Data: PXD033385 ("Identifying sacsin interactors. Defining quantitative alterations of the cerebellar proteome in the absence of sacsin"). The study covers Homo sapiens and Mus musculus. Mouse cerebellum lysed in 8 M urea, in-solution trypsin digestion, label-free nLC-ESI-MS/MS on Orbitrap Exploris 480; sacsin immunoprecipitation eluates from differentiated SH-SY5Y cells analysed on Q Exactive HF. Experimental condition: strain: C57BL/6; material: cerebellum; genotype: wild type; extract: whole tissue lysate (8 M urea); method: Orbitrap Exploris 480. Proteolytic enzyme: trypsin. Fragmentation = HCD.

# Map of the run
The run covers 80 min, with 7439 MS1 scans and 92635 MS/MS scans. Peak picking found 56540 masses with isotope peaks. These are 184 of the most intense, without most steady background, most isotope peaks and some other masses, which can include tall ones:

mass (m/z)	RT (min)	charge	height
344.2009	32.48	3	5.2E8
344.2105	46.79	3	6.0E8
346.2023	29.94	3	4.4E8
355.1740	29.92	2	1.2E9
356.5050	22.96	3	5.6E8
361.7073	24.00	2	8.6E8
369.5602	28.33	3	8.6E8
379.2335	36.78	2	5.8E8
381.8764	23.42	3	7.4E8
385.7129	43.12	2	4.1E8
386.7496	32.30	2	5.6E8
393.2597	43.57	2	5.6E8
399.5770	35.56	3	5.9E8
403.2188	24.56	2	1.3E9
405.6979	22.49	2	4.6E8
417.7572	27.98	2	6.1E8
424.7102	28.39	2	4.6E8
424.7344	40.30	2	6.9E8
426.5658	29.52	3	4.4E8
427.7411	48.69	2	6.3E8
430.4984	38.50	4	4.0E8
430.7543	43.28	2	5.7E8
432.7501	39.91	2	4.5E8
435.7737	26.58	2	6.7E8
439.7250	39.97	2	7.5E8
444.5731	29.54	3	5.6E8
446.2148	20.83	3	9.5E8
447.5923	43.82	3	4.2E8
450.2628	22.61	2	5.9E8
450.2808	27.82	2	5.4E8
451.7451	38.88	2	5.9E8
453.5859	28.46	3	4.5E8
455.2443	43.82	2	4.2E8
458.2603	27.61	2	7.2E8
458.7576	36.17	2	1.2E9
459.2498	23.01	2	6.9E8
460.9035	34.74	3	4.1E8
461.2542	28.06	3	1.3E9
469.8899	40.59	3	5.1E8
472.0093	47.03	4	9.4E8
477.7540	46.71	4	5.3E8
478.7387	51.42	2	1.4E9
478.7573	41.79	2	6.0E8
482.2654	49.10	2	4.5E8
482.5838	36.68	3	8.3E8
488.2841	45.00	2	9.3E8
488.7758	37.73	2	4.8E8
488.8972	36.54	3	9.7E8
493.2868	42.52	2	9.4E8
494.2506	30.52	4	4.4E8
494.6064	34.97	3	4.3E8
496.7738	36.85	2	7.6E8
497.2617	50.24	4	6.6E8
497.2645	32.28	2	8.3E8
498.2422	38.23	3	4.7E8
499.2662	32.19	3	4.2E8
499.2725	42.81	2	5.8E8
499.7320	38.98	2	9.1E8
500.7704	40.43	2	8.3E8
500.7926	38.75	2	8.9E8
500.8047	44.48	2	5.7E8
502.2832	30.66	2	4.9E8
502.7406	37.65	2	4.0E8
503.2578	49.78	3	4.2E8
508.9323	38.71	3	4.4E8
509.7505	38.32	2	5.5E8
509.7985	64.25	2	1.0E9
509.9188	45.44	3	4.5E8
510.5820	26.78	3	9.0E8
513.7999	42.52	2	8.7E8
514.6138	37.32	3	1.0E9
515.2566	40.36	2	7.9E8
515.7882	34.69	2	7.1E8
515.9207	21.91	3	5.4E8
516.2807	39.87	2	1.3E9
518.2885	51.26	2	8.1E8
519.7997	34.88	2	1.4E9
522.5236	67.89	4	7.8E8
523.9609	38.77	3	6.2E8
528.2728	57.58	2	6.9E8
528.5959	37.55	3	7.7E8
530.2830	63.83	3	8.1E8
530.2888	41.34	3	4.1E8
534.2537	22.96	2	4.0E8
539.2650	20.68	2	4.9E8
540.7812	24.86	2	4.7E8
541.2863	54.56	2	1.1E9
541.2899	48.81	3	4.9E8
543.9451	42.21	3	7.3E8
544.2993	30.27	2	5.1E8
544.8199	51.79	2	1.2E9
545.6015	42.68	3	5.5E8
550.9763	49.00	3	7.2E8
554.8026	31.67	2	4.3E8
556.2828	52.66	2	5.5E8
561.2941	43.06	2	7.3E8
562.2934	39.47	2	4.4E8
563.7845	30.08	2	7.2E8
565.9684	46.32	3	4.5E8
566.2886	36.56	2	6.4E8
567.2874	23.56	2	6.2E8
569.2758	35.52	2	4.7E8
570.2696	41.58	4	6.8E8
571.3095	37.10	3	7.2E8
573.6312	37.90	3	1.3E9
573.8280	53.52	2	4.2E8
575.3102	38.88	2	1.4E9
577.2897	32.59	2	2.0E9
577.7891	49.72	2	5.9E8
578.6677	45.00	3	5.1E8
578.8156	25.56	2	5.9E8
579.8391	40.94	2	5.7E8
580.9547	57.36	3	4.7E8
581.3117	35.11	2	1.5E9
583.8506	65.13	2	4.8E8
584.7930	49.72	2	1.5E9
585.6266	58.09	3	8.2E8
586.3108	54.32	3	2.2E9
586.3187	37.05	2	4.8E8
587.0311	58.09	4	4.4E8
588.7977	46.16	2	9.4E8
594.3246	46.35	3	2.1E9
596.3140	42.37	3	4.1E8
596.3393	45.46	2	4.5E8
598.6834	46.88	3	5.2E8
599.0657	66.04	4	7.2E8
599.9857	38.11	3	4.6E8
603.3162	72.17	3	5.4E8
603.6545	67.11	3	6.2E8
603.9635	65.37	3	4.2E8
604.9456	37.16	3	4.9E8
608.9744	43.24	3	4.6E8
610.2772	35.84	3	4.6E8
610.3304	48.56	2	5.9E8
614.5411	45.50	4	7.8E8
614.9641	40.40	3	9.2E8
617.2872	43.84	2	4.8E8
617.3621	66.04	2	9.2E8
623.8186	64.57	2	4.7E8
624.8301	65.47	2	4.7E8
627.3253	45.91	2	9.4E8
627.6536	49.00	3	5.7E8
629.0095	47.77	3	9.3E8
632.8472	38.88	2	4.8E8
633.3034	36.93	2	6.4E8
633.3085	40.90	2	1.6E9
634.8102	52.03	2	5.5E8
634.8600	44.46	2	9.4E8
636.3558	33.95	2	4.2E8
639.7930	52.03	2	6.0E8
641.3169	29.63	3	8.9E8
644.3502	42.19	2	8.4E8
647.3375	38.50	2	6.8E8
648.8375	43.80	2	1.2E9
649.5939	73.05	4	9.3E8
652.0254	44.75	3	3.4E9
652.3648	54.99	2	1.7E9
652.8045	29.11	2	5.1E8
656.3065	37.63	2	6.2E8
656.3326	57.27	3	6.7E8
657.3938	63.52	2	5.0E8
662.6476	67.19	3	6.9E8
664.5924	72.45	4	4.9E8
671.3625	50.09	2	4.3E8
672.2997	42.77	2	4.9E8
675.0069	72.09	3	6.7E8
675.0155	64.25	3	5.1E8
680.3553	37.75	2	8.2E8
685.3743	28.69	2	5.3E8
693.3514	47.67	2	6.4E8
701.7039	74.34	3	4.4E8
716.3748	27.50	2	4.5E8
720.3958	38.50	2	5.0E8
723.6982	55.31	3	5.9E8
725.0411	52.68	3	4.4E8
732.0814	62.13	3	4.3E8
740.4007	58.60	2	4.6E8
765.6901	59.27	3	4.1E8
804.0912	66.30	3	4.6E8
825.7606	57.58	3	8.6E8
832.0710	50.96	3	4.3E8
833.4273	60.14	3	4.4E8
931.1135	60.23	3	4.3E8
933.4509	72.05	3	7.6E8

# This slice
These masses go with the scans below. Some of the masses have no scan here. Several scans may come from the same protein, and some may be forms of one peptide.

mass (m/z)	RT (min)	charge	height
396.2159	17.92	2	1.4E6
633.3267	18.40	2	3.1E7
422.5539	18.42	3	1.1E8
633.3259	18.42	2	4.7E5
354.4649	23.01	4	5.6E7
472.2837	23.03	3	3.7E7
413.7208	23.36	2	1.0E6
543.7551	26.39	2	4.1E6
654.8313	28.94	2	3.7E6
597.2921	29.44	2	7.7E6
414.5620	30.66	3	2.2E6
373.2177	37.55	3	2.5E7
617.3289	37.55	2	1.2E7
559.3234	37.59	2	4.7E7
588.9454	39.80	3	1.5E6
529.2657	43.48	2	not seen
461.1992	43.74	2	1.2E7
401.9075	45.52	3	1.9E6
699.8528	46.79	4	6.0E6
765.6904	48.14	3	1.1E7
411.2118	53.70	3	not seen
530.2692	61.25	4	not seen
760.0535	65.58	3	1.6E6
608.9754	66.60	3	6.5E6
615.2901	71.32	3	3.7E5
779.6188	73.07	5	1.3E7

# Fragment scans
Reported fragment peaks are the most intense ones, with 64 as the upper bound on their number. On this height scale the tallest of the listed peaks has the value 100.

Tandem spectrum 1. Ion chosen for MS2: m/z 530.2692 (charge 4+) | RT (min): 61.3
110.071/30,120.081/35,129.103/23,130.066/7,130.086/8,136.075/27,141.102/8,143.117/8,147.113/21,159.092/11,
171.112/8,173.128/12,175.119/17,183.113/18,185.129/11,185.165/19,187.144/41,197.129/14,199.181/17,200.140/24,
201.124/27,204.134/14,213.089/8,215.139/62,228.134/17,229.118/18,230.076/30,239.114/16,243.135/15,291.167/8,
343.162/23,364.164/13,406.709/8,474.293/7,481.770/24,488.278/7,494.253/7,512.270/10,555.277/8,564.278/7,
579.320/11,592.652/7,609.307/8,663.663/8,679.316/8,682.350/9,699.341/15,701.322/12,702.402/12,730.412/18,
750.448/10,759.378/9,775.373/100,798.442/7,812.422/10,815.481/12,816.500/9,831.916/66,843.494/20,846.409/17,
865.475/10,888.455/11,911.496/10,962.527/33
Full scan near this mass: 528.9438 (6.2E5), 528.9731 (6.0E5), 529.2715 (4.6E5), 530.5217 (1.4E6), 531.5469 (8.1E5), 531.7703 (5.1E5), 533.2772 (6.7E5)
Fragment matches: {"y1 +K": 147.11, "y2 +G": 204.13, "y3 +C(cam)": 364.16, "y5 +TV": 564.28, "y6 +D": 679.32, "y11 2+": 682.35, "y13 2+ +GE": 775.37, "y14 2+ +L": 831.92, "y15 2+ +L": 888.46, "y15 3+": 592.65, "b2 +LD": 229.12, "b3 +N": 343.16, "y1-H2O": 129.10, "y1-NH3": 130.09, "a2": 201.12, "imm(W)": 159.09}
Candidate peptides:
1. LDNLLGEVRDKWDTVC(cam)GK, 99%

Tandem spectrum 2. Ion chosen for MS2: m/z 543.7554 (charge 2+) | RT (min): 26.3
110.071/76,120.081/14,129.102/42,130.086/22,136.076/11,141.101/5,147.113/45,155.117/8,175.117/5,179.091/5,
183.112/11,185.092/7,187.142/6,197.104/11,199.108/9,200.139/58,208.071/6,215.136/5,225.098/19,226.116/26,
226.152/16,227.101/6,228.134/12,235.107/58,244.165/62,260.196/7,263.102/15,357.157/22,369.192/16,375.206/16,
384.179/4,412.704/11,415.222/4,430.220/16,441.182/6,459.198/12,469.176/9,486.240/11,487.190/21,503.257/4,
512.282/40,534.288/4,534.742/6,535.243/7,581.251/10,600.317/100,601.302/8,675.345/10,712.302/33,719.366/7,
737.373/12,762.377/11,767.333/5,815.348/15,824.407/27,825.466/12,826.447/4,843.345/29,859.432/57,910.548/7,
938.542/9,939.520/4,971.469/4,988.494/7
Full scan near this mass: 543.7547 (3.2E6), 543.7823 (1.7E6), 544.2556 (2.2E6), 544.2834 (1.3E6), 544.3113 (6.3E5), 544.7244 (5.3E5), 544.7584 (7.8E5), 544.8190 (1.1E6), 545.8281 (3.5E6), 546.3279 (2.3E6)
Fragment matches: {"y1 +K": 147.11, "y2 +P": 244.17, "y3 +M": 375.21, "y4 +Q": 503.26, "y5 +P": 600.32, "y6 +H": 737.37, "y6 2+": 369.19, "y7 +S": 824.41, "y7 2+": 412.70, "y8 +F": 971.47, "y8 2+": 486.24, "b2 +DF": 263.10, "b4 +SH": 487.19, "b6 +PQ": 712.30, "b7 +M": 843.35, "y1-H2O": 129.10, "y1-NH3": 130.09, "y2-H2O": 226.15, "b4-H2O": 469.18, "a2": 235.11, "a4": 459.20, "a7": 815.35, "precursor-H2O 2+": 534.74, "precursor-NH3 2+": 535.24, "int. SH-CO": 197.10, "int. SH": 225.10, "int. PQ": 226.12, "int. PQM": 357.16, "imm(H)": 110.07, "imm(F)": 120.08}
Candidate peptides:
1. DFSHPQMPK, 99%

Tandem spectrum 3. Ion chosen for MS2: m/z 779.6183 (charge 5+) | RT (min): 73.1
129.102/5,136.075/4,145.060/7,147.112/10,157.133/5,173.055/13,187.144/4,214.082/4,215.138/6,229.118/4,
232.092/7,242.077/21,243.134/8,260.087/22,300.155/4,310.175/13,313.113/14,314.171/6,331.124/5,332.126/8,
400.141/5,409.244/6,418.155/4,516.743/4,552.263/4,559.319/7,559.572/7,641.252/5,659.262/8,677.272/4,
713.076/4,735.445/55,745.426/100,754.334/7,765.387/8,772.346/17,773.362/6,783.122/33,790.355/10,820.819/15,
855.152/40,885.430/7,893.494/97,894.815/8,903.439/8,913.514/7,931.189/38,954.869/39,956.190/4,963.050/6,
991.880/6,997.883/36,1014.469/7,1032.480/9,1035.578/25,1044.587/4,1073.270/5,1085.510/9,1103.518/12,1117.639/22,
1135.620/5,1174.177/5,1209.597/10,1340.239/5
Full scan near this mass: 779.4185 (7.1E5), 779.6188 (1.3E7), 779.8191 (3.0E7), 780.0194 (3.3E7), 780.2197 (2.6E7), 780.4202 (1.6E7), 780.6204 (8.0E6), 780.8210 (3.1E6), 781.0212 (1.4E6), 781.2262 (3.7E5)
Fragment matches: {"y1 +K": 147.11, "y2 +Y": 310.18, "y3 +V": 409.24, "y12 2+": 735.45, "y18 3+": 713.08, "y19 2+ +P": 1117.64, "y19 3+": 745.43, "y20 2+ +L": 1174.18, "y20 3+": 783.12, "y21 3+ +I": 820.82, "y22 3+ +C": 855.15, "y23 3+ +D": 893.49, "y24 3+ +L": 931.19, "y25 3+ +A": 954.87, "y26 3+ +E": 997.88, "y27 3+ +L": 1035.58, "y28 3+ +L": 1073.27, "b2 +DG": 173.06, "b3 +S": 260.09, "b4 +A": 331.12, "b5 +S": 418.16, "b8 +GTT": 677.27, "b9 +L": 790.36, "b10 +L": 903.44, "b11 +E": 1032.48, "b12 +A": 1103.52, "y1-H2O": 129.10, "b3-H2O": 242.08, "b4-H2O": 313.11, "b5-H2O": 400.14, "b8-H2O": 659.26, "b9-H2O": 772.35, "b10-H2O": 885.43, "b11-H2O": 1014.47, "b12-H2O": 1085.51, "a2": 145.06, "a3": 232.09, "int. TL-CO": 187.14, "int. TL": 215.14, "int. LD": 229.12, "int. LE": 243.13, "int. ALD": 300.16, "int. LEA": 314.17, "int. LDC": 332.13, "imm(Y)": 136.08}
Candidate peptides:
1. DGSASGTTLLEALDCILPPTRPTDKPLRLPLQDVYK, 99%

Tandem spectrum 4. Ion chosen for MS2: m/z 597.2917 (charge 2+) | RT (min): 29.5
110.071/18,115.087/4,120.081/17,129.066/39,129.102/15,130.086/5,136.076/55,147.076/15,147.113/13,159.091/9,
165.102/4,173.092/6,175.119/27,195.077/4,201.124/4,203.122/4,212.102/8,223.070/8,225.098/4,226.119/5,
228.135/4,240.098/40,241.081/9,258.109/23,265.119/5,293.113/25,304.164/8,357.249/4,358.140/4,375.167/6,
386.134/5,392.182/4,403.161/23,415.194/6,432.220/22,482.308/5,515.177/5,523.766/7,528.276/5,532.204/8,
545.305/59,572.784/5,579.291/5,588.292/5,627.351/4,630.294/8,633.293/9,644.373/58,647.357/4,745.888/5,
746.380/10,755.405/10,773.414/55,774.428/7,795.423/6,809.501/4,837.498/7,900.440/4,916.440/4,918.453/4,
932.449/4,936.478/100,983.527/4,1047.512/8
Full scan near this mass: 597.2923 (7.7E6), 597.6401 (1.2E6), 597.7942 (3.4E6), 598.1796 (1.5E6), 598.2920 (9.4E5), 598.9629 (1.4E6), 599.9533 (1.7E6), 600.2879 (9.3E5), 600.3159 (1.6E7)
Fragment matches: {"y1 +R": 175.12, "y2 +E": 304.16, "y3 +Q": 432.22, "y4 +L": 545.31, "y5 +V": 644.37, "y6 +E": 773.41, "y7 +Y": 936.48, "b2 +EQ": 258.11, "y3-NH3": 415.19, "y4-NH3": 528.28, "y5-NH3": 627.35, "y6-H2O": 755.41, "y8-NH3": 1047.51, "y8-H2O 2+": 523.77, "b2-H2O": 240.10, "b2-NH3": 241.08, "b3-H2O": 403.16, "b4-H2O": 532.20, "precursor-H2O 2+": 588.29, "int. YE-CO": 265.12, "int. YE": 293.11, "int. YEV": 392.18, "imm(Y)": 136.08}
Candidate peptides:
1. EQYEVLQER, 99%

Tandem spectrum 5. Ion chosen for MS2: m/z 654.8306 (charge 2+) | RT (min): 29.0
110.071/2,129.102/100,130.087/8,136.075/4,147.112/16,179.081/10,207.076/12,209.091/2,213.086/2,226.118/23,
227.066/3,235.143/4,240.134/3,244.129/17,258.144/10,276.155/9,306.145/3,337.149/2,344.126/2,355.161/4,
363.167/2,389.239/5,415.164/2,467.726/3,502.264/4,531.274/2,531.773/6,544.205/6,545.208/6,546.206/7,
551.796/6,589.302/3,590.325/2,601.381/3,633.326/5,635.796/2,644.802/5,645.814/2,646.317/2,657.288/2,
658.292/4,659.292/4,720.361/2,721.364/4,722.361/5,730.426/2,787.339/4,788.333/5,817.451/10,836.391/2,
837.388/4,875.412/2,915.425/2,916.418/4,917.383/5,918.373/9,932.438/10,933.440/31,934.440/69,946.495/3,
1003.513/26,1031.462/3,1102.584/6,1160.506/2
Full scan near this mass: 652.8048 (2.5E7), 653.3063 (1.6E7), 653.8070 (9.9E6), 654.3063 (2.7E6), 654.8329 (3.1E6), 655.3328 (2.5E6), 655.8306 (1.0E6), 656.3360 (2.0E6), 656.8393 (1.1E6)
Fragment matches: {"y1 +K": 147.11, "y5": 601.38, "y6 +E": 730.43, "y7 +S": 817.45, "y8 +E": 946.50, "y9 +G": 1003.51, "y9 2+": 502.26, "y10 +V": 1102.58, "y10 2+": 551.80, "b1 +(carb)-Y": 207.08, "b2 +V": 306.15, "b3 +G": 363.17, "y1-H2O": 129.10, "y1-NH3": 130.09, "a1": 179.08, "precursor-NH3 2+": 646.32, "imm(Y)": 136.08}
Candidate peptides:
1. (carb)-YVGESEANIRK, 90%

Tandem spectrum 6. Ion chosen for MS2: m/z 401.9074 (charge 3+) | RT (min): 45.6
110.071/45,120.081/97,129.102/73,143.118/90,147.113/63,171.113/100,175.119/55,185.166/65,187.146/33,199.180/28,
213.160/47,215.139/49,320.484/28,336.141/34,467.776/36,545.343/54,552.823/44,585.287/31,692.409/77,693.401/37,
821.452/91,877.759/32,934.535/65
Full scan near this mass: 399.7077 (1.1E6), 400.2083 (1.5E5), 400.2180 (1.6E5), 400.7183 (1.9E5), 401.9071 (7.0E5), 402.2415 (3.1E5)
Fragment matches: {"y1 +K": 147.11, "y4 +ELR": 545.34, "y5 +F": 692.41, "y6 +E": 821.45, "y7 +L": 934.54, "y7 2+": 467.78, "y9 2+ +AV": 552.82, "b2 +VA": 171.11, "y1-H2O": 129.10, "a2": 143.12, "int. VL-CO": 185.17, "int. VL": 213.16, "imm(F)": 120.08}
Candidate peptides:
1. VAVLEFELRK, 99%

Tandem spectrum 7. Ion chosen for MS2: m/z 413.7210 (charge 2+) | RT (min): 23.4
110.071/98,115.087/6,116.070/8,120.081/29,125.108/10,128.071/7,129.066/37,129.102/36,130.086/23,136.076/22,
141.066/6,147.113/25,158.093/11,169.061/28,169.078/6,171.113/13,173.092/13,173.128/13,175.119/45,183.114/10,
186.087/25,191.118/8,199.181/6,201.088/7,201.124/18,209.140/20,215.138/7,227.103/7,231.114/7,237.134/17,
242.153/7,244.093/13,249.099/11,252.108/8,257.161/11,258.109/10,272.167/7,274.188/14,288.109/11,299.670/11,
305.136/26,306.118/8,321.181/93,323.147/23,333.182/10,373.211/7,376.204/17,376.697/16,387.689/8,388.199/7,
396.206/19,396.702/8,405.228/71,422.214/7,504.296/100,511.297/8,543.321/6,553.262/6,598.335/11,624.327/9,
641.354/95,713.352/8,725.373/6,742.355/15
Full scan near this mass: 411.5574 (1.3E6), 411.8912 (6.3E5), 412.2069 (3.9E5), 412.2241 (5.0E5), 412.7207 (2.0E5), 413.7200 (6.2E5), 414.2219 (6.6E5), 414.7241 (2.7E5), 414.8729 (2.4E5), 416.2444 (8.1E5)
Fragment matches: {"y1 +R": 175.12, "y2 +V": 274.19, "y3 +M": 405.23, "y4 +V": 504.30, "y5 +H": 641.35, "y5 2+": 321.18, "b2 +GQ": 186.09, "b3 +H": 323.15, "b4 +V": 422.21, "y2-NH3": 257.16, "y3-NH3": 388.20, "y5-NH3": 624.33, "y6-NH3 2+": 376.70, "b2-NH3": 169.06, "b3-H2O": 305.14, "b3-NH3": 306.12, "a2": 158.09, "int. HV-CO": 209.14, "int. VM": 231.11, "int. HV": 237.13, "imm(H)": 110.07}
Candidate peptides:
1. GQHVMVR, 99%

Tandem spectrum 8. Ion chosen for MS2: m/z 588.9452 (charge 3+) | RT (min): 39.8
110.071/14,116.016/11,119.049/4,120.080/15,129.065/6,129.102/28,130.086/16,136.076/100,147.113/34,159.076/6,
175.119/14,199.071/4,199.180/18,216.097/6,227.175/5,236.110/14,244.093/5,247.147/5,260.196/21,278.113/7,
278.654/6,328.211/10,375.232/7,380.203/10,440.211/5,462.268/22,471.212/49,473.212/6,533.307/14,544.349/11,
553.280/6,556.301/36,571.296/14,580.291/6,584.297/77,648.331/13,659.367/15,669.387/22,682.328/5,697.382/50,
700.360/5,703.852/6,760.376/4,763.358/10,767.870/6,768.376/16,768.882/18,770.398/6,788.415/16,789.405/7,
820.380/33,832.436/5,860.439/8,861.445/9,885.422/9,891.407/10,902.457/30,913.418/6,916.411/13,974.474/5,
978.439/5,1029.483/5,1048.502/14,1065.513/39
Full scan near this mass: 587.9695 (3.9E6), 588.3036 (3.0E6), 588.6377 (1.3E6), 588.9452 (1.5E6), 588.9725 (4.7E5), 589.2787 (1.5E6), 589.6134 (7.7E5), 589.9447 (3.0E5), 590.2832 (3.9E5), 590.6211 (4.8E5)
Fragment matches: {"y1 +R": 175.12, "y3 +SL": 375.23, "y4 +S": 462.27, "y5 +A": 533.31, "y6 +D": 648.33, "y7 +D": 763.36, "y8 +G": 820.38, "y9 +A": 891.41, "y10 +S": 978.44, "b2 +AG": 129.07, "b3 +S": 216.10, "b7": 700.36, "b5-H2O": 440.21, "b7-H2O": 682.33}
Candidate peptides:
1. AGSELLESSAGDDASSLR, 99%
Looks chimeric with: RGPC(cam)IIYNEDNGIIK/3 at m/z 587.97, with y1 147.11, y2 260.20, b4 471.21, y5 544.35, b5 584.30, y6 659.37, b6 697.38, y7 788.42, b7 860.44, y8 902.46

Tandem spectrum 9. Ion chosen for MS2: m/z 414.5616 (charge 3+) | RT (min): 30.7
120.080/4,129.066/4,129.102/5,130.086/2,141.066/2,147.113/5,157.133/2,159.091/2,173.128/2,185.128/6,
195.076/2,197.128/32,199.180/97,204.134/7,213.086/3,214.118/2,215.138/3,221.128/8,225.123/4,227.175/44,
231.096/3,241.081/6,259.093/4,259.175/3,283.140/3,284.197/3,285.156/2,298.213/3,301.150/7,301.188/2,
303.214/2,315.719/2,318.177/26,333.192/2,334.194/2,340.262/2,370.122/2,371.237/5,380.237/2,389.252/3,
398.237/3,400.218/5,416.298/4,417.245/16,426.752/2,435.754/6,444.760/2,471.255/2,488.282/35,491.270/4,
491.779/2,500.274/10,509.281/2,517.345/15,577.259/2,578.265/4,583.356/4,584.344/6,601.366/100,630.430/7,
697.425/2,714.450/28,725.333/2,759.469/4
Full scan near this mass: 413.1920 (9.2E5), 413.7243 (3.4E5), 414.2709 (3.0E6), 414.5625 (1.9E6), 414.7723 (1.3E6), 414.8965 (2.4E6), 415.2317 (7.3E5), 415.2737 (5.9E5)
Fragment matches: {"y1 +K": 147.11, "y2 +R": 303.21, "y3 +L": 416.30, "y4 +T": 517.35, "y4 2+": 259.18, "y5 +I": 630.43, "y5 2+": 315.72, "y6 +E": 759.47, "y6 2+": 380.24, "y7 2+ +E(-h2o)": 435.75, "y8 2+ +E": 500.27, "b6": 725.33, "y1-H2O": 129.10, "y1-NH3": 130.09, "y6-H2O 2+": 371.24, "y7-H2O 2+": 426.75, "y8-H2O 2+": 491.27, "b2-H2O": 225.12, "a2": 215.14}
Candidate peptides:
1. ELEE(-h2o)EITLRK, 20%
2. ELE(-h2o)EEITLRK, 10%
3. E(-h2o)LEEEITLRK, 10%

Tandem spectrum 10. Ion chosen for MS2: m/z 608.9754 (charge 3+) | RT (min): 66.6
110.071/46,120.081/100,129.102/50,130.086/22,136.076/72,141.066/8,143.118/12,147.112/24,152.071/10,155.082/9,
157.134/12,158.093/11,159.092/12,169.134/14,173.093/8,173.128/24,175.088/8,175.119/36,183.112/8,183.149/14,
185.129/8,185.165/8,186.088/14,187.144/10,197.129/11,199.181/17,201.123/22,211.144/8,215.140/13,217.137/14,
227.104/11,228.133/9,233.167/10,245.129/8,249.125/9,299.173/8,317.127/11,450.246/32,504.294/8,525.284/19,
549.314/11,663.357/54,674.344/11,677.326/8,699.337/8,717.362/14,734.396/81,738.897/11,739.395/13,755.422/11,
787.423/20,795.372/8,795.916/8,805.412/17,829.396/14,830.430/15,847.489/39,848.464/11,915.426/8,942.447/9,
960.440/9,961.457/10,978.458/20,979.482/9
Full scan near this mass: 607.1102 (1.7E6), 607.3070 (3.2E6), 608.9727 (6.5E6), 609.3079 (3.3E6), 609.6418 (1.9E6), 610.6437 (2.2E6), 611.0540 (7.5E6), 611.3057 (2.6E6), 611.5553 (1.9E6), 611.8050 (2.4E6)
Fragment matches: {"y1 +R": 175.12, "y3 +FQ": 450.25, "y4 +V": 549.31, "y5 +N": 663.36, "y6 +A": 734.40, "y9 2+ +AML": 525.28, "b3 +MGQ": 317.13, "y1-NH3": 158.09, "y6-NH3": 717.36, "b9-H2O": 829.40, "int. GQL": 299.17, "imm(F)": 120.08}
Candidate peptides:
1. MGQLTTSGAMLANVFQR, 99%

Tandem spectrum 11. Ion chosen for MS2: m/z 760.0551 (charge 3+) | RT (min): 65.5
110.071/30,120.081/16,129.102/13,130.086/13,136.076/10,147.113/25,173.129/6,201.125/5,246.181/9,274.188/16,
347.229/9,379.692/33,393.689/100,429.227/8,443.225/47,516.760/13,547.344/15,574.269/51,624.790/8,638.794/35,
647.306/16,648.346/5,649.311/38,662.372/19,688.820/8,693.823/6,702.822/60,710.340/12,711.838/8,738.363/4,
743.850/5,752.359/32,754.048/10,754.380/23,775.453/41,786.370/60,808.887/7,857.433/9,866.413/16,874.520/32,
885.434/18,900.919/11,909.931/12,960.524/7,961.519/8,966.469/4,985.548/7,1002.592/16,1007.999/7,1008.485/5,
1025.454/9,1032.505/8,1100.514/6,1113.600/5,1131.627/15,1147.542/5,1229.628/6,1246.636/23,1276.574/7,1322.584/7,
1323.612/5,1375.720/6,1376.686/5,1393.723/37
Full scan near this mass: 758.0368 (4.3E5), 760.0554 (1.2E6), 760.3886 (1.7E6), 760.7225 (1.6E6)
Fragment matches: {"y1 +K": 147.11, "y2 +V": 246.18, "y3 +T": 347.23, "y5 +SL": 547.34, "y6 +D": 662.37, "y7 +I": 775.45, "y8 +V": 874.52, "y9 +Q": 1002.59, "y10 +E": 1131.63, "y11 +D": 1246.64, "y12 +F": 1393.72, "b5": 649.31, "b6 +H": 786.37, "b6 2+": 393.69, "b7 +V": 885.43, "b7 2+": 443.23, "b8 +F": 1032.51, "b8 2+": 516.76, "b9 +D": 1147.54, "b9 2+": 574.27, "b10 +E": 1276.57, "b10 2+": 638.79, "b11 2+ +Q": 702.82, "b12 2+ +V": 752.36, "b13 2+ +I": 808.89, "b14 2+ +D": 866.41, "b15 2+ +S": 909.93, "b16 2+ +L": 966.47, "y1-H2O": 129.10, "y1-NH3": 130.09, "y9-NH3": 985.55, "y10-H2O": 1113.60, "y11-NH3": 1229.63, "y12-H2O": 1375.72, "y12-NH3": 1376.69, "b11-H2O 2+": 693.82, "b12-NH3 2+": 743.85, "b15-H2O 2+": 900.92, "b17-H2O 2+": 1008.00, "b17-NH3 2+": 1008.49, "precursor-H2O 3+": 754.05, "precursor-NH3 3+": 754.38, "int. SL-CO": 173.13, "int. SL": 201.13, "imm(H)": 110.07, "imm(F)": 120.08}
Candidate peptides:
1. MRFVDHVFDEQVIDSLTVK, 99%

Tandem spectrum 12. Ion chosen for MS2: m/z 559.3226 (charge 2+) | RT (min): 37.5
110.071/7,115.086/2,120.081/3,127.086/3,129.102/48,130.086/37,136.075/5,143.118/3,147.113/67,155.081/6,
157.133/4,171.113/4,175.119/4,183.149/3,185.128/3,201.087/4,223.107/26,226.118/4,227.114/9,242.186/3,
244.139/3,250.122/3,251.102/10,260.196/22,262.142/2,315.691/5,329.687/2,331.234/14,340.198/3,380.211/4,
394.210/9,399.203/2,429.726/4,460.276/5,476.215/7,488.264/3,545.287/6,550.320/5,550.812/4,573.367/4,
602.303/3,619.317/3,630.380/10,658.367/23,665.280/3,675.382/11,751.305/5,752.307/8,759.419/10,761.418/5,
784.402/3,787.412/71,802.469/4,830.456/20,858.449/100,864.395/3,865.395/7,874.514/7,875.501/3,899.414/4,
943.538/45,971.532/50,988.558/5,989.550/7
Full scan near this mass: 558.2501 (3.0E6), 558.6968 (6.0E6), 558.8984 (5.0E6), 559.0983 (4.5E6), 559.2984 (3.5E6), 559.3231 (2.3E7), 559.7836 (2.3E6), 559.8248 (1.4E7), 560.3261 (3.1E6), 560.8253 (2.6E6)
Fragment matches: {"y1 +K": 147.11, "y2 +L": 260.20, "y3 +A": 331.23, "y4 +E": 460.28, "y6 +GL": 630.38, "y6 2+": 315.69, "y7 +M": 761.42, "y8 +L": 874.51, "b2 +SR": 244.14, "b4 +LM": 488.26, "b5 +G": 545.29, "b6 +L": 658.37, "b6 2+": 329.69, "b7 +E": 787.41, "b7 2+": 394.21, "b8 +A": 858.45, "b8 2+": 429.73, "b9 +L": 971.53, "y1-H2O": 129.10, "y1-NH3": 130.09, "y2-H2O": 242.19, "b2-NH3": 227.11, "b3-NH3": 340.20, "a7": 759.42, "a8": 830.46, "a9": 943.54, "precursor-H2O 2+": 550.32, "precursor-NH3 2+": 550.81, "int. GL-CO": 143.12, "int. AL-CO": 157.13, "int. GL": 171.11, "int. AL": 185.13, "int. EA": 201.09}
Candidate peptides:
1. SRLMGLEALK, 99%

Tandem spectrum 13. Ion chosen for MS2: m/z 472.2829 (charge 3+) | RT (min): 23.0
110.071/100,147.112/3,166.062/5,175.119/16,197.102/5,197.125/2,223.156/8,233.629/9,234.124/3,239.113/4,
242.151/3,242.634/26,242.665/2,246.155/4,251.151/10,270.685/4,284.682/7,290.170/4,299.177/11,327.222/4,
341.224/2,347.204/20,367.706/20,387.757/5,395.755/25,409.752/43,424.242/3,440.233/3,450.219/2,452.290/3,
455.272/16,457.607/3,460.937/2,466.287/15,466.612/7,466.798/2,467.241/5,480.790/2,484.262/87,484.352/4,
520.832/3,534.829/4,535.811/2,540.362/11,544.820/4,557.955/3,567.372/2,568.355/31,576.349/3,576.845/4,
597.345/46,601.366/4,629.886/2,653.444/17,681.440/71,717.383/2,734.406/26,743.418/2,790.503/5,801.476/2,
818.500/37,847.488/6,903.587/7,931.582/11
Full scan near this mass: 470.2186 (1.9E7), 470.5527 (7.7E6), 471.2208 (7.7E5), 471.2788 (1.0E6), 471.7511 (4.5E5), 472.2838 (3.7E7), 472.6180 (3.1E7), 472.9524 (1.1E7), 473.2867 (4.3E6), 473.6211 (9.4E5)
Fragment matches: {"y1 +R": 175.12, "y2 +A": 246.16, "y3 +T": 347.20, "y4 +H": 484.26, "y4 2+": 242.63, "y5 +I": 597.35, "y5 2+": 299.18, "y6 +H": 734.41, "y6 2+": 367.71, "y7 +L": 847.49, "y8 2+ +I": 480.79, "y9 2+ +Q": 544.82, "y10 2+ +L": 601.37, "b4": 455.27, "b5 +I": 568.36, "b5 2+": 284.68, "b6 +L": 681.44, "b6 2+": 341.22, "b7 +H": 818.50, "b7 2+": 409.75, "b8 +I": 931.58, "b9 2+ +H": 534.83, "y4-H2O 2+": 233.63, "y4-NH3 2+": 234.12, "y5-H2O 2+": 290.17, "y6-NH3": 717.38, "y9-H2O 2+": 535.81, "b2-NH3": 197.10, "b7-NH3": 801.48, "a5": 540.36, "a6": 653.44, "a7": 790.50, "a8": 903.59, "precursor-NH3 3+": 466.61, "int. LH-CO": 223.16, "int. HT": 239.11, "int. LQ": 242.15, "int. LH": 251.15, "imm(H)": 110.07}
Candidate peptides:
1. GRLQILHIHTAR, 99%

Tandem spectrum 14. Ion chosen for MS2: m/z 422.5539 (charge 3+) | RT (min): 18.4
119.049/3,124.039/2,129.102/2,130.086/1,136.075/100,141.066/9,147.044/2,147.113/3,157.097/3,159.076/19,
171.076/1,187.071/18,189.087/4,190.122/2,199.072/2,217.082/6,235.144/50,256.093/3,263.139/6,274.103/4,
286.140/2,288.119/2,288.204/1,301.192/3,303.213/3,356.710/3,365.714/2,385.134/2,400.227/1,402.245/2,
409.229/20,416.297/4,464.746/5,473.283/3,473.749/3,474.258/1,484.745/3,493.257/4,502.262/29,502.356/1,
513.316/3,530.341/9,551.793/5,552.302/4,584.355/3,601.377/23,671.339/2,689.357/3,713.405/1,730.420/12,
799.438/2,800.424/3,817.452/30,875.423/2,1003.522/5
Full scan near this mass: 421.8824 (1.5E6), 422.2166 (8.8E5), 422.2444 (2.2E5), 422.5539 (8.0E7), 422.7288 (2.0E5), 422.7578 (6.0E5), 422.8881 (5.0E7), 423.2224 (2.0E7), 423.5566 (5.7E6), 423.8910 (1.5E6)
Relative to scan 5, the neutral mass is about 43.01 Da lighter. Recurring here: scan 5's y1, y5, y6, y7, y9, y9 2+ and y10 2+. Shifted by that mass: scan 5's b2 to 263.14.
Fragment matches: {"y1 +K": 147.11, "y2 +R": 303.21, "y3 +I": 416.30, "y4 +N": 530.34, "y5 +A": 601.38, "y5 2+": 301.19, "y6 +E": 730.42, "y6 2+": 365.71, "y7 +S": 817.45, "y7 2+": 409.23, "y8 2+ +E": 473.75, "y9 +G": 1003.52, "y9 2+": 502.26, "y10 2+ +V": 551.79, "b2 +YV": 263.14, "y1-H2O": 129.10, "y1-NH3": 130.09, "y4-NH3": 513.32, "y5-NH3": 584.36, "y6-H2O 2+": 356.71, "y7-H2O": 799.44, "y7-NH3": 800.42, "y7-H2O 2+": 400.23, "y8-H2O 2+": 464.75, "y9-H2O 2+": 493.26, "a2": 235.14, "int. VG": 157.10, "int. GE-CO": 159.08, "int. GE": 187.07, "int. ES-CO": 189.09, "int. ES-H2O": 199.07, "int. ES": 217.08, "int. GES-H2O": 256.09, "int. GES": 274.10, "int. VGE": 286.14, "int. SEA": 288.12, "imm(Y)": 136.08}
Candidate peptides:
1. YVGESEANIRK, 99%

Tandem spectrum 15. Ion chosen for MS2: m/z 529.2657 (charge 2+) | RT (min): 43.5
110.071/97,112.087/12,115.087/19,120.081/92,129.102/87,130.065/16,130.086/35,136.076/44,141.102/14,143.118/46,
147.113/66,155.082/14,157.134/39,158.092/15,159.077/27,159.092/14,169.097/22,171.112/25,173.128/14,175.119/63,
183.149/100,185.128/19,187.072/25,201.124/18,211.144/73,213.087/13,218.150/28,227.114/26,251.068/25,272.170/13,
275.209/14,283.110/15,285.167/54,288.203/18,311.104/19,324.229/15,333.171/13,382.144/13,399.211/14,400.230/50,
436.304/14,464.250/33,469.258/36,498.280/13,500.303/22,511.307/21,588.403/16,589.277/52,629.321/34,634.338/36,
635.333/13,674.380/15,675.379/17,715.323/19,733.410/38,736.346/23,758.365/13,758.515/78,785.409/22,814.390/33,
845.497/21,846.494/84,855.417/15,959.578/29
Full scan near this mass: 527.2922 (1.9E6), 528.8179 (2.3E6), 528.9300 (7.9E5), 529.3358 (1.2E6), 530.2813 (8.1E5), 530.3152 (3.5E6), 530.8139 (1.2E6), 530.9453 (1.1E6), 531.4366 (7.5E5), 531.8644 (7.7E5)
Fragment matches: {"y1 +R": 175.12, "y3 +FF": 469.26, "y5 +MD": 715.32, "y6 +V": 814.39, "b5": 589.28, "b6 +F": 736.35, "y1-NH3": 158.09, "b2-NH3": 227.11, "imm(R-NH3)": 112.09, "imm(F)": 120.08}
Candidate peptides:
1. SRVMDFFR, 99%

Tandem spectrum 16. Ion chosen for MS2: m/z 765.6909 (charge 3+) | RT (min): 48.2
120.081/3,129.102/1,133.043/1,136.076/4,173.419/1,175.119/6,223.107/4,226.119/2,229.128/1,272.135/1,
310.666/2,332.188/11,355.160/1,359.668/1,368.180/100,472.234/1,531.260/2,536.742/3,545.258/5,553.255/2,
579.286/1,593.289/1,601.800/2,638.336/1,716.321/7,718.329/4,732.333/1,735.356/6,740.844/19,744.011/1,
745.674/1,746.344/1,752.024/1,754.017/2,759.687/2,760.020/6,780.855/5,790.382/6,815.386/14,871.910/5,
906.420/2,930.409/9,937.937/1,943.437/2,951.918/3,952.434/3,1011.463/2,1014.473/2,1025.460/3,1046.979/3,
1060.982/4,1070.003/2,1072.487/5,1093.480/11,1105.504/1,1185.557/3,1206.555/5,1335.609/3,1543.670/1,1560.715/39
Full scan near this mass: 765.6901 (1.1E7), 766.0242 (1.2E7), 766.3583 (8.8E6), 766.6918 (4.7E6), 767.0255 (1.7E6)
Fragment matches: {"y1 +R": 175.12, "y4 +C(cam)FA": 553.26, "y5 +Y": 716.32, "y6 +V": 815.39, "y7 +D": 930.41, "y8 +Y": 1093.48, "y9 +L": 1206.56, "y10 +E": 1335.61, "y11 2+ +Q": 732.33, "y12 +P": 1560.72, "y12 2+": 780.86, "b5 2+": 310.67, "b6 +D": 735.36, "b6 2+": 368.18, "b9 2+ +PQE": 545.26, "b10 2+ +L": 601.80, "b12 2+ +YD": 740.84, "b13 2+ +V": 790.38, "b14 2+ +Y": 871.91, "b15 2+ +C(cam)": 951.92, "b16 2+ +F": 1025.46, "b17 2+ +A": 1060.98, "y2-NH3": 229.13, "y12-NH3": 1543.67, "y16-NH3 2+": 1014.47, "b6-NH3": 718.33, "b6-NH3 2+": 359.67, "b8-NH3": 943.44, "b9-NH3": 1072.49, "b9-NH3 2+": 536.74, "b10-NH3": 1185.56, "b10-NH3 2+": 593.29, "a2": 223.11, "precursor-H2O 3+": 759.69, "precursor-NH3 3+": 760.02, "int. PQ": 226.12, "int. RD": 272.14, "int. PQE": 355.16, "imm(F)": 120.08, "imm(C(cam))": 133.04, "imm(Y)": 136.08}
Candidate peptides:
1. SYGRRDPQELYDVYC(cam)FAR, 99%

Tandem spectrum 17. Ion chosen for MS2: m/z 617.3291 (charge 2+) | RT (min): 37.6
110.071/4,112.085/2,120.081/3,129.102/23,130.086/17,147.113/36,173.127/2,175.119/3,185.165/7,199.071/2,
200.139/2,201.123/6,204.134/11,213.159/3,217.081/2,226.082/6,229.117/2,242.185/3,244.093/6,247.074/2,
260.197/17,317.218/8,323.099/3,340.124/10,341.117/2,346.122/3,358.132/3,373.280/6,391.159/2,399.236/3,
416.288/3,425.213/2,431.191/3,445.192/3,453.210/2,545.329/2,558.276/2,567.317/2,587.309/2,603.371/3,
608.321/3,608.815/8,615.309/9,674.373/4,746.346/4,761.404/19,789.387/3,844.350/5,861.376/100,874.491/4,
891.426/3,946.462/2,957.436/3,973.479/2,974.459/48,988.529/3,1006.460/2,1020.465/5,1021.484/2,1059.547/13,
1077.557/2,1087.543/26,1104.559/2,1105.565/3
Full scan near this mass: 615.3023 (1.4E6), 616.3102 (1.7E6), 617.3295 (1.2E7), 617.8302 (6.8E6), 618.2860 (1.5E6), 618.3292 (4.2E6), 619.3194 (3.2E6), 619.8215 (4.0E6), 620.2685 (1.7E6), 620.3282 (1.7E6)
Fragment matches: {"y1 +K": 147.11, "y2 +L": 260.20, "y3 +I": 373.28, "y9": 1077.56, "b3 +RLE": 399.24, "b5 +SE": 615.31, "b6 +M": 746.35, "b7 +D": 861.38, "b7 2+": 431.19, "b8 +I": 974.46, "b9 +L": 1087.54, "y1-H2O": 129.10, "y1-NH3": 130.09, "y2-H2O": 242.19, "y8-H2O": 946.46, "y9-H2O": 1059.55, "b7-NH3": 844.35, "b8-NH3": 957.44, "precursor-H2O 2+": 608.32, "precursor-NH3 2+": 608.82, "int. ES-H2O": 199.07, "int. DI-CO": 201.12, "int. ES": 217.08, "int. DI": 229.12, "int. MD": 247.07, "int. ESE": 346.12, "imm(R-NH3)": 112.09}
Candidate peptides:
1. RLESEMDILK, 99%
Looks chimeric with: ENNLSEEVLGK/2 at m/z 616.31, with y2 204.13, b2 244.09, y3 317.22, b3 358.13, y4 416.29, y5 545.33, y6 674.37, y7 761.40, y8 874.49, y9 988.53

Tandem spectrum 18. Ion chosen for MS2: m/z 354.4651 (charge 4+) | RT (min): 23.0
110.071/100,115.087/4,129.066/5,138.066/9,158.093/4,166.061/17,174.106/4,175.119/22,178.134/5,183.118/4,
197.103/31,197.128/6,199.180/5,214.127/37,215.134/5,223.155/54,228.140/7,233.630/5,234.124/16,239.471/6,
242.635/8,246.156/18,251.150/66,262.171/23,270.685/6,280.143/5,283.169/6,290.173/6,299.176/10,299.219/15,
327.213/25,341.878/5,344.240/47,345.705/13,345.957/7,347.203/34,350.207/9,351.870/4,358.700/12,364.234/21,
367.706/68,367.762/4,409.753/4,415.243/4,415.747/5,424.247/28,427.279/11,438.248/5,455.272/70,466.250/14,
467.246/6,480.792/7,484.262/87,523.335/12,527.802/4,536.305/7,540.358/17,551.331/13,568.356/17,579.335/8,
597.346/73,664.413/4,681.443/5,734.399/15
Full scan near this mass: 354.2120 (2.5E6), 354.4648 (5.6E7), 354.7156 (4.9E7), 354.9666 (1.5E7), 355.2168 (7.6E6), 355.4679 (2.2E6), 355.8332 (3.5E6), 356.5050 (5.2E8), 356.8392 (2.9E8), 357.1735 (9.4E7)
Same neutral mass as scan 13, in a different charge state and at about the same time. Recurring here: scan 13's y3, y4, y4 2+, y5, y5 2+, y6, y6 2+ and y8 2+.
Fragment matches: {"y1 +R": 175.12, "y2 +A": 246.16, "y3 +T": 347.20, "y3 2+": 174.11, "y4 +H": 484.26, "y4 2+": 242.64, "y5 +I": 597.35, "y5 2+": 299.18, "y6 +H": 734.40, "y6 2+": 367.71, "y7 2+ +L": 424.25, "y7 3+": 283.17, "y8 2+ +I": 480.79, "b2 +GR": 214.13, "b3 +L": 327.21, "b4 +Q": 455.27, "b4 2+": 228.14, "b5 +I": 568.36, "b6 +L": 681.44, "b7 2+ +H": 409.75, "y1-NH3": 158.09, "y4-H2O": 466.25, "y4-H2O 2+": 233.63, "y4-NH3 2+": 234.12, "y5-H2O": 579.34, "y5-H2O 2+": 290.17, "y6-H2O 2+": 358.70, "y7-H2O 2+": 415.24, "y9-NH3 2+": 536.31, "b2-NH3": 197.10, "b4-NH3": 438.25, "b5-NH3": 551.33, "b6-NH3": 664.41, "a3": 299.22, "a4": 427.28, "a5": 540.36, "precursor-NH3 4+": 350.21, "int. LH-CO": 223.16, "int. LH": 251.15, "int. ILH": 364.23, "imm(H)": 110.07}
Candidate peptides:
1. GRLQILHIHTAR, 99%

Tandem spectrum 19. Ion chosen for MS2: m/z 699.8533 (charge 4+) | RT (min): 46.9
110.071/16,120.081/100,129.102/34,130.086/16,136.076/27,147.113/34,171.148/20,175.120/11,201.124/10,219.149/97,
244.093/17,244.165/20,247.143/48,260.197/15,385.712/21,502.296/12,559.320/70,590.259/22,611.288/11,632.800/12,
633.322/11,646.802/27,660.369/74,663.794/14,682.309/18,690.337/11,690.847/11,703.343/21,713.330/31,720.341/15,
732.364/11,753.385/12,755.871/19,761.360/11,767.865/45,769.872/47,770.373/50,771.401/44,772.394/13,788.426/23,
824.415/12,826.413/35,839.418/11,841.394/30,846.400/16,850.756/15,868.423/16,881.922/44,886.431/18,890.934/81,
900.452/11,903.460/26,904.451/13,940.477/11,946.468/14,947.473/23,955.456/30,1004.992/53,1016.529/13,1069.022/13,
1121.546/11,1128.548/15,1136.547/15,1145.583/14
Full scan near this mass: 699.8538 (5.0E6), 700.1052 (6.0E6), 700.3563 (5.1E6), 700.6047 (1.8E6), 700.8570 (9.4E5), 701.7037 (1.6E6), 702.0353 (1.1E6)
Fragment matches: {"y1 +K": 147.11, "y2 +L": 260.20, "y4 +NQ": 502.30, "y5 +G": 559.32, "y6 +T": 660.37, "y7 +Q": 788.43, "y8 +D": 903.46, "y9 +L": 1016.53, "y10 +E": 1145.58, "y22 3+": 850.76, "b2 +VF": 247.14, "b12 2+": 713.33, "b13 2+ +I": 769.87, "b14 2+ +I": 826.41, "b15 2+ +E": 890.93, "b16 2+ +L": 947.47, "b17 2+ +D": 1004.99, "b18 2+ +Q": 1069.02, "b22 3+": 846.40, "y1-H2O": 129.10, "y1-NH3": 130.09, "y7-NH3": 771.40, "y7-H2O 2+": 385.71, "y8-NH3": 886.43, "y10-NH3": 1128.55, "b13-NH3 2+": 761.36, "b15-H2O 2+": 881.92, "a2": 219.15, "int. NE": 244.09, "imm(H)": 110.07, "imm(F)": 120.08, "b13 2+ iso1": 770.37}
Candidate peptides:
1. VFANEVNDHRDQIIELDQTGNQLK, 99%

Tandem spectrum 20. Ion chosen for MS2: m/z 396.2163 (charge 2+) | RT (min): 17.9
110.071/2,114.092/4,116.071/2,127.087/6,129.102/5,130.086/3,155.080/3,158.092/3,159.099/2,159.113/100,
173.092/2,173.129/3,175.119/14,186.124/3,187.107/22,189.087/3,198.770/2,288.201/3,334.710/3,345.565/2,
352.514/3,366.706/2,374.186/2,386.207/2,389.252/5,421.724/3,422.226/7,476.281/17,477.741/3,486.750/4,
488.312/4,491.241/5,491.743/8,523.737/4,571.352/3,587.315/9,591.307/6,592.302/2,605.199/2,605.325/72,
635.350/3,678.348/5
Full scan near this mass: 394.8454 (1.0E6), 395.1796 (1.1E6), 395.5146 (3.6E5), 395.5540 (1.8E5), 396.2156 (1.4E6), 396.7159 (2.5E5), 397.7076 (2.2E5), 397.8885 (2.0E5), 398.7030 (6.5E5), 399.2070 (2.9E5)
Fragment matches: {"y1 +R": 175.12, "y2 +L": 288.20, "y3 +T": 389.25, "y4 +S": 476.28, "y5 +E": 605.33, "b2 +SV": 187.11, "y1-NH3": 158.09, "y5-H2O": 587.32, "a2": 159.11, "int. ST": 189.09}
Candidate peptides:
1. SVESTLR, 98%

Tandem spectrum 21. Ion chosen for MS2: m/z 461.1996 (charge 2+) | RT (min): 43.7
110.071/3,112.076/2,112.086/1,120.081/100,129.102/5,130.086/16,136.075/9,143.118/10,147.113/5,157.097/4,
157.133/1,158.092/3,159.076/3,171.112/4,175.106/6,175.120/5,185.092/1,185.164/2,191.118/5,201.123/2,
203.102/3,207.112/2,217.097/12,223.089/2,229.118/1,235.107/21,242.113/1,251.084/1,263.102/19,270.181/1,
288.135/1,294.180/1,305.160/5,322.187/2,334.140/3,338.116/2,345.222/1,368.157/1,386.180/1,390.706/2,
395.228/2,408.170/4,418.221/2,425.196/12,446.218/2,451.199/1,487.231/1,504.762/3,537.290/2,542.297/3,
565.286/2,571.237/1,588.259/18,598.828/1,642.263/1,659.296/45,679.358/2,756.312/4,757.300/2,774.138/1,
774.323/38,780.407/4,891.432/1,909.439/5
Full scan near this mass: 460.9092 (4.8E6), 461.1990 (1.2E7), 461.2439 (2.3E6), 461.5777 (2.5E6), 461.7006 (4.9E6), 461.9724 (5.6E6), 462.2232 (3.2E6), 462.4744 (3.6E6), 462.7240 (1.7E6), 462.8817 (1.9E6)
Fragment matches: {"y1 +R": 175.12, "y2 +F": 322.19, "y3 +C": 425.20, "y4 +Y": 588.26, "y5 +A": 659.30, "y6 +D": 774.32, "b2 +FD": 263.10, "b3 +A": 334.14, "y1-NH3": 158.09, "y2-NH3": 305.16, "y3-NH3": 408.17, "y4-NH3": 571.24, "y5-NH3": 642.26, "y6-H2O": 756.31, "y6-NH3": 757.30, "a2": 235.11, "int. CF-CO": 223.09, "int. CF": 251.08, "int. AYC": 338.12, "imm(R-NH3)": 112.09, "imm(F)": 120.08, "imm(Y)": 136.08}
Candidate peptides:
1. FDAYCFR, 99%

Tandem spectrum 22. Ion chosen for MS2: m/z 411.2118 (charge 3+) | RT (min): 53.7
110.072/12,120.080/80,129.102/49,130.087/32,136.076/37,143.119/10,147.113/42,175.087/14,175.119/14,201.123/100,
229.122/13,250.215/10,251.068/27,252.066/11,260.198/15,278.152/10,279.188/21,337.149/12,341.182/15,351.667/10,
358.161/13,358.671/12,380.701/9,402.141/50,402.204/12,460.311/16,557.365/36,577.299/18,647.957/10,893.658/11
Fragment matches: {"y1 +K": 147.11, "y2 +L": 260.20, "y4 +SI": 460.31, "y5 +P": 557.37, "y5 2+": 279.19, "b2 +DI": 229.12, "b3 +E": 358.16, "y1-H2O": 129.10, "y1-NH3": 130.09, "a2": 201.12}
Candidate peptides:
1. DIEAMDPSILK, 99%

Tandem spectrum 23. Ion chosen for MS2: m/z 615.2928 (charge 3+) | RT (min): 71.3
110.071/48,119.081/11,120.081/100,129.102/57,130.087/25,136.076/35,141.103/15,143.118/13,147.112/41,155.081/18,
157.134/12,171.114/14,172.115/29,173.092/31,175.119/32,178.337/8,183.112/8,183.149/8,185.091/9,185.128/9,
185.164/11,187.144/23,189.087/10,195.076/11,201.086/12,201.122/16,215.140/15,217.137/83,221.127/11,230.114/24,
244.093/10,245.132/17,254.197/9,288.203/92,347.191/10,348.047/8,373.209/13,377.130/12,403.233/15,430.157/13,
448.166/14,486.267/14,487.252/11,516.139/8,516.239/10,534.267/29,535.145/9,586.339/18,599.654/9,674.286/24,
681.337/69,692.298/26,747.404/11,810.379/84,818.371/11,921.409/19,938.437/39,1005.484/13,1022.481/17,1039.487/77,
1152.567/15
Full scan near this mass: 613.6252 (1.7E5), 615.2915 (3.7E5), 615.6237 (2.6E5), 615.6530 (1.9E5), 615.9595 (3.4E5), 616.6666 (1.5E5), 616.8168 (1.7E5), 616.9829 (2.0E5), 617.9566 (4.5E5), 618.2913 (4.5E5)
Fragment matches: {"y1 +R": 175.12, "y2 +L": 288.20, "y3 +D": 403.23, "y4 +M": 534.27, "y5 +F": 681.34, "y6 +E": 810.38, "y7 +Q": 938.44, "y8 +T": 1039.49, "y9 +I": 1152.57, "b2 +ML": 245.13, "b7": 692.30, "y7-NH3": 921.41, "b7-H2O": 674.29, "a2": 217.14, "int. AI-CO": 157.13, "int. LS-H2O": 183.11, "int. AI": 185.13, "int. IT-CO": 187.14, "int. LS": 201.12, "int. IT": 215.14, "int. TQ": 230.11, "int. SSSD": 377.13, "imm(F)": 120.08}
Candidate peptides:
1. MLSSSDAITQEFMDLR, 45%
2. MISSSDAITQEFMDLR, 45%

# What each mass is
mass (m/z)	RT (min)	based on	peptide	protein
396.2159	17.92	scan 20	SVESTLR	Rock2
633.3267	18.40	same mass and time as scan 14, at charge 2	YVGESEANIRK	Nsf
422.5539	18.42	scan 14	YVGESEANIRK	Nsf
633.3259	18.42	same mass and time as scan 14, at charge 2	YVGESEANIRK	Nsf
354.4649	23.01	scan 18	GRLQILHIHTAR	Nsf
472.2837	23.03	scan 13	GRLQILHIHTAR	Nsf
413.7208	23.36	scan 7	GQHVMVR	Nsf
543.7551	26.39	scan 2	DFSHPQMPK	Cct5
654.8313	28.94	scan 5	(carb)-YVGESEANIRK	Nsf
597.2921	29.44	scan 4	EQYEVLQER	Macf1
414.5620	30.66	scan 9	ELEE(-h2o)EITLRK (only a guess)	Rock2, if the peptide is right
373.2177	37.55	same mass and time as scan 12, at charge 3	SRLMGLEALK	Cct5
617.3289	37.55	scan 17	RLESEMDILK	Relch
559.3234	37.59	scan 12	SRLMGLEALK	Cct5
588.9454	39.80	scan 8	AGSELLESSAGDDASSLR	Macf1
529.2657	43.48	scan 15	SRVMDFFR	Macf1 (or a close relative)
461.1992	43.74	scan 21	FDAYCFR	Ncan
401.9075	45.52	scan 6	VAVLEFELRK	Relch
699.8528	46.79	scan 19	VFANEVNDHRDQIIELDQTGNQLK	Macf1
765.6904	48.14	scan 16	SYGRRDPQELYDVYC(cam)FAR	Ncan
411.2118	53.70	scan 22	DIEAMDPSILK	Nsf
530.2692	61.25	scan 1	LDNLLGEVRDKWDTVC(cam)GK	Macf1
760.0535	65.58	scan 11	MRFVDHVFDEQVIDSLTVK	Rpn1
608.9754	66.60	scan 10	MGQLTTSGAMLANVFQR	Relch
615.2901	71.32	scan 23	MLSSSDAITQEFMDLR (I or L uncertain)	Macf1
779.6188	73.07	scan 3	DGSASGTTLLEALDCILPPTRPTDKPLRLPLQDVYK	Eef1a1

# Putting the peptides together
- Scans 1, 4, 8, 15, 19 and 23: 6 peptides of Microtubule-actin cross-linking factor 1, isoforms 1/2/3/4 (Macf1, Q9QXZ0). These scans cover residues 1374-1389, 3669-3677, 6242-6259, 6443-6466, 6587-6604 and 7004-7011 of its 7354 residues. 1 of the peptides could also come from a close relative.
- Scans 2 and 12: 2 peptides of T-complex protein 1 subunit epsilon (Cct5, P80316). These scans cover residues 26-35 and 233-241 of its 541 residues.
- Scans 5, 7, 13, 14, 18 and 22: 4 peptides of Vesicle-fusing ATPase (Nsf, P46460). These scans cover residues 32-38, 151-161, 294-304 and 402-413 of its 744 residues.
- Scans 6, 10 and 17: 3 peptides of RAB11-binding protein RELCH (Relch, Q148V7). These scans cover residues 204-213, 382-391 and 1198-1214 of its 1216 residues.
- Scans 16 and 21: 2 peptides of Neurocan core protein (Ncan, P55066). These scans cover residues 238-255 and 350-356 of its 1268 residues.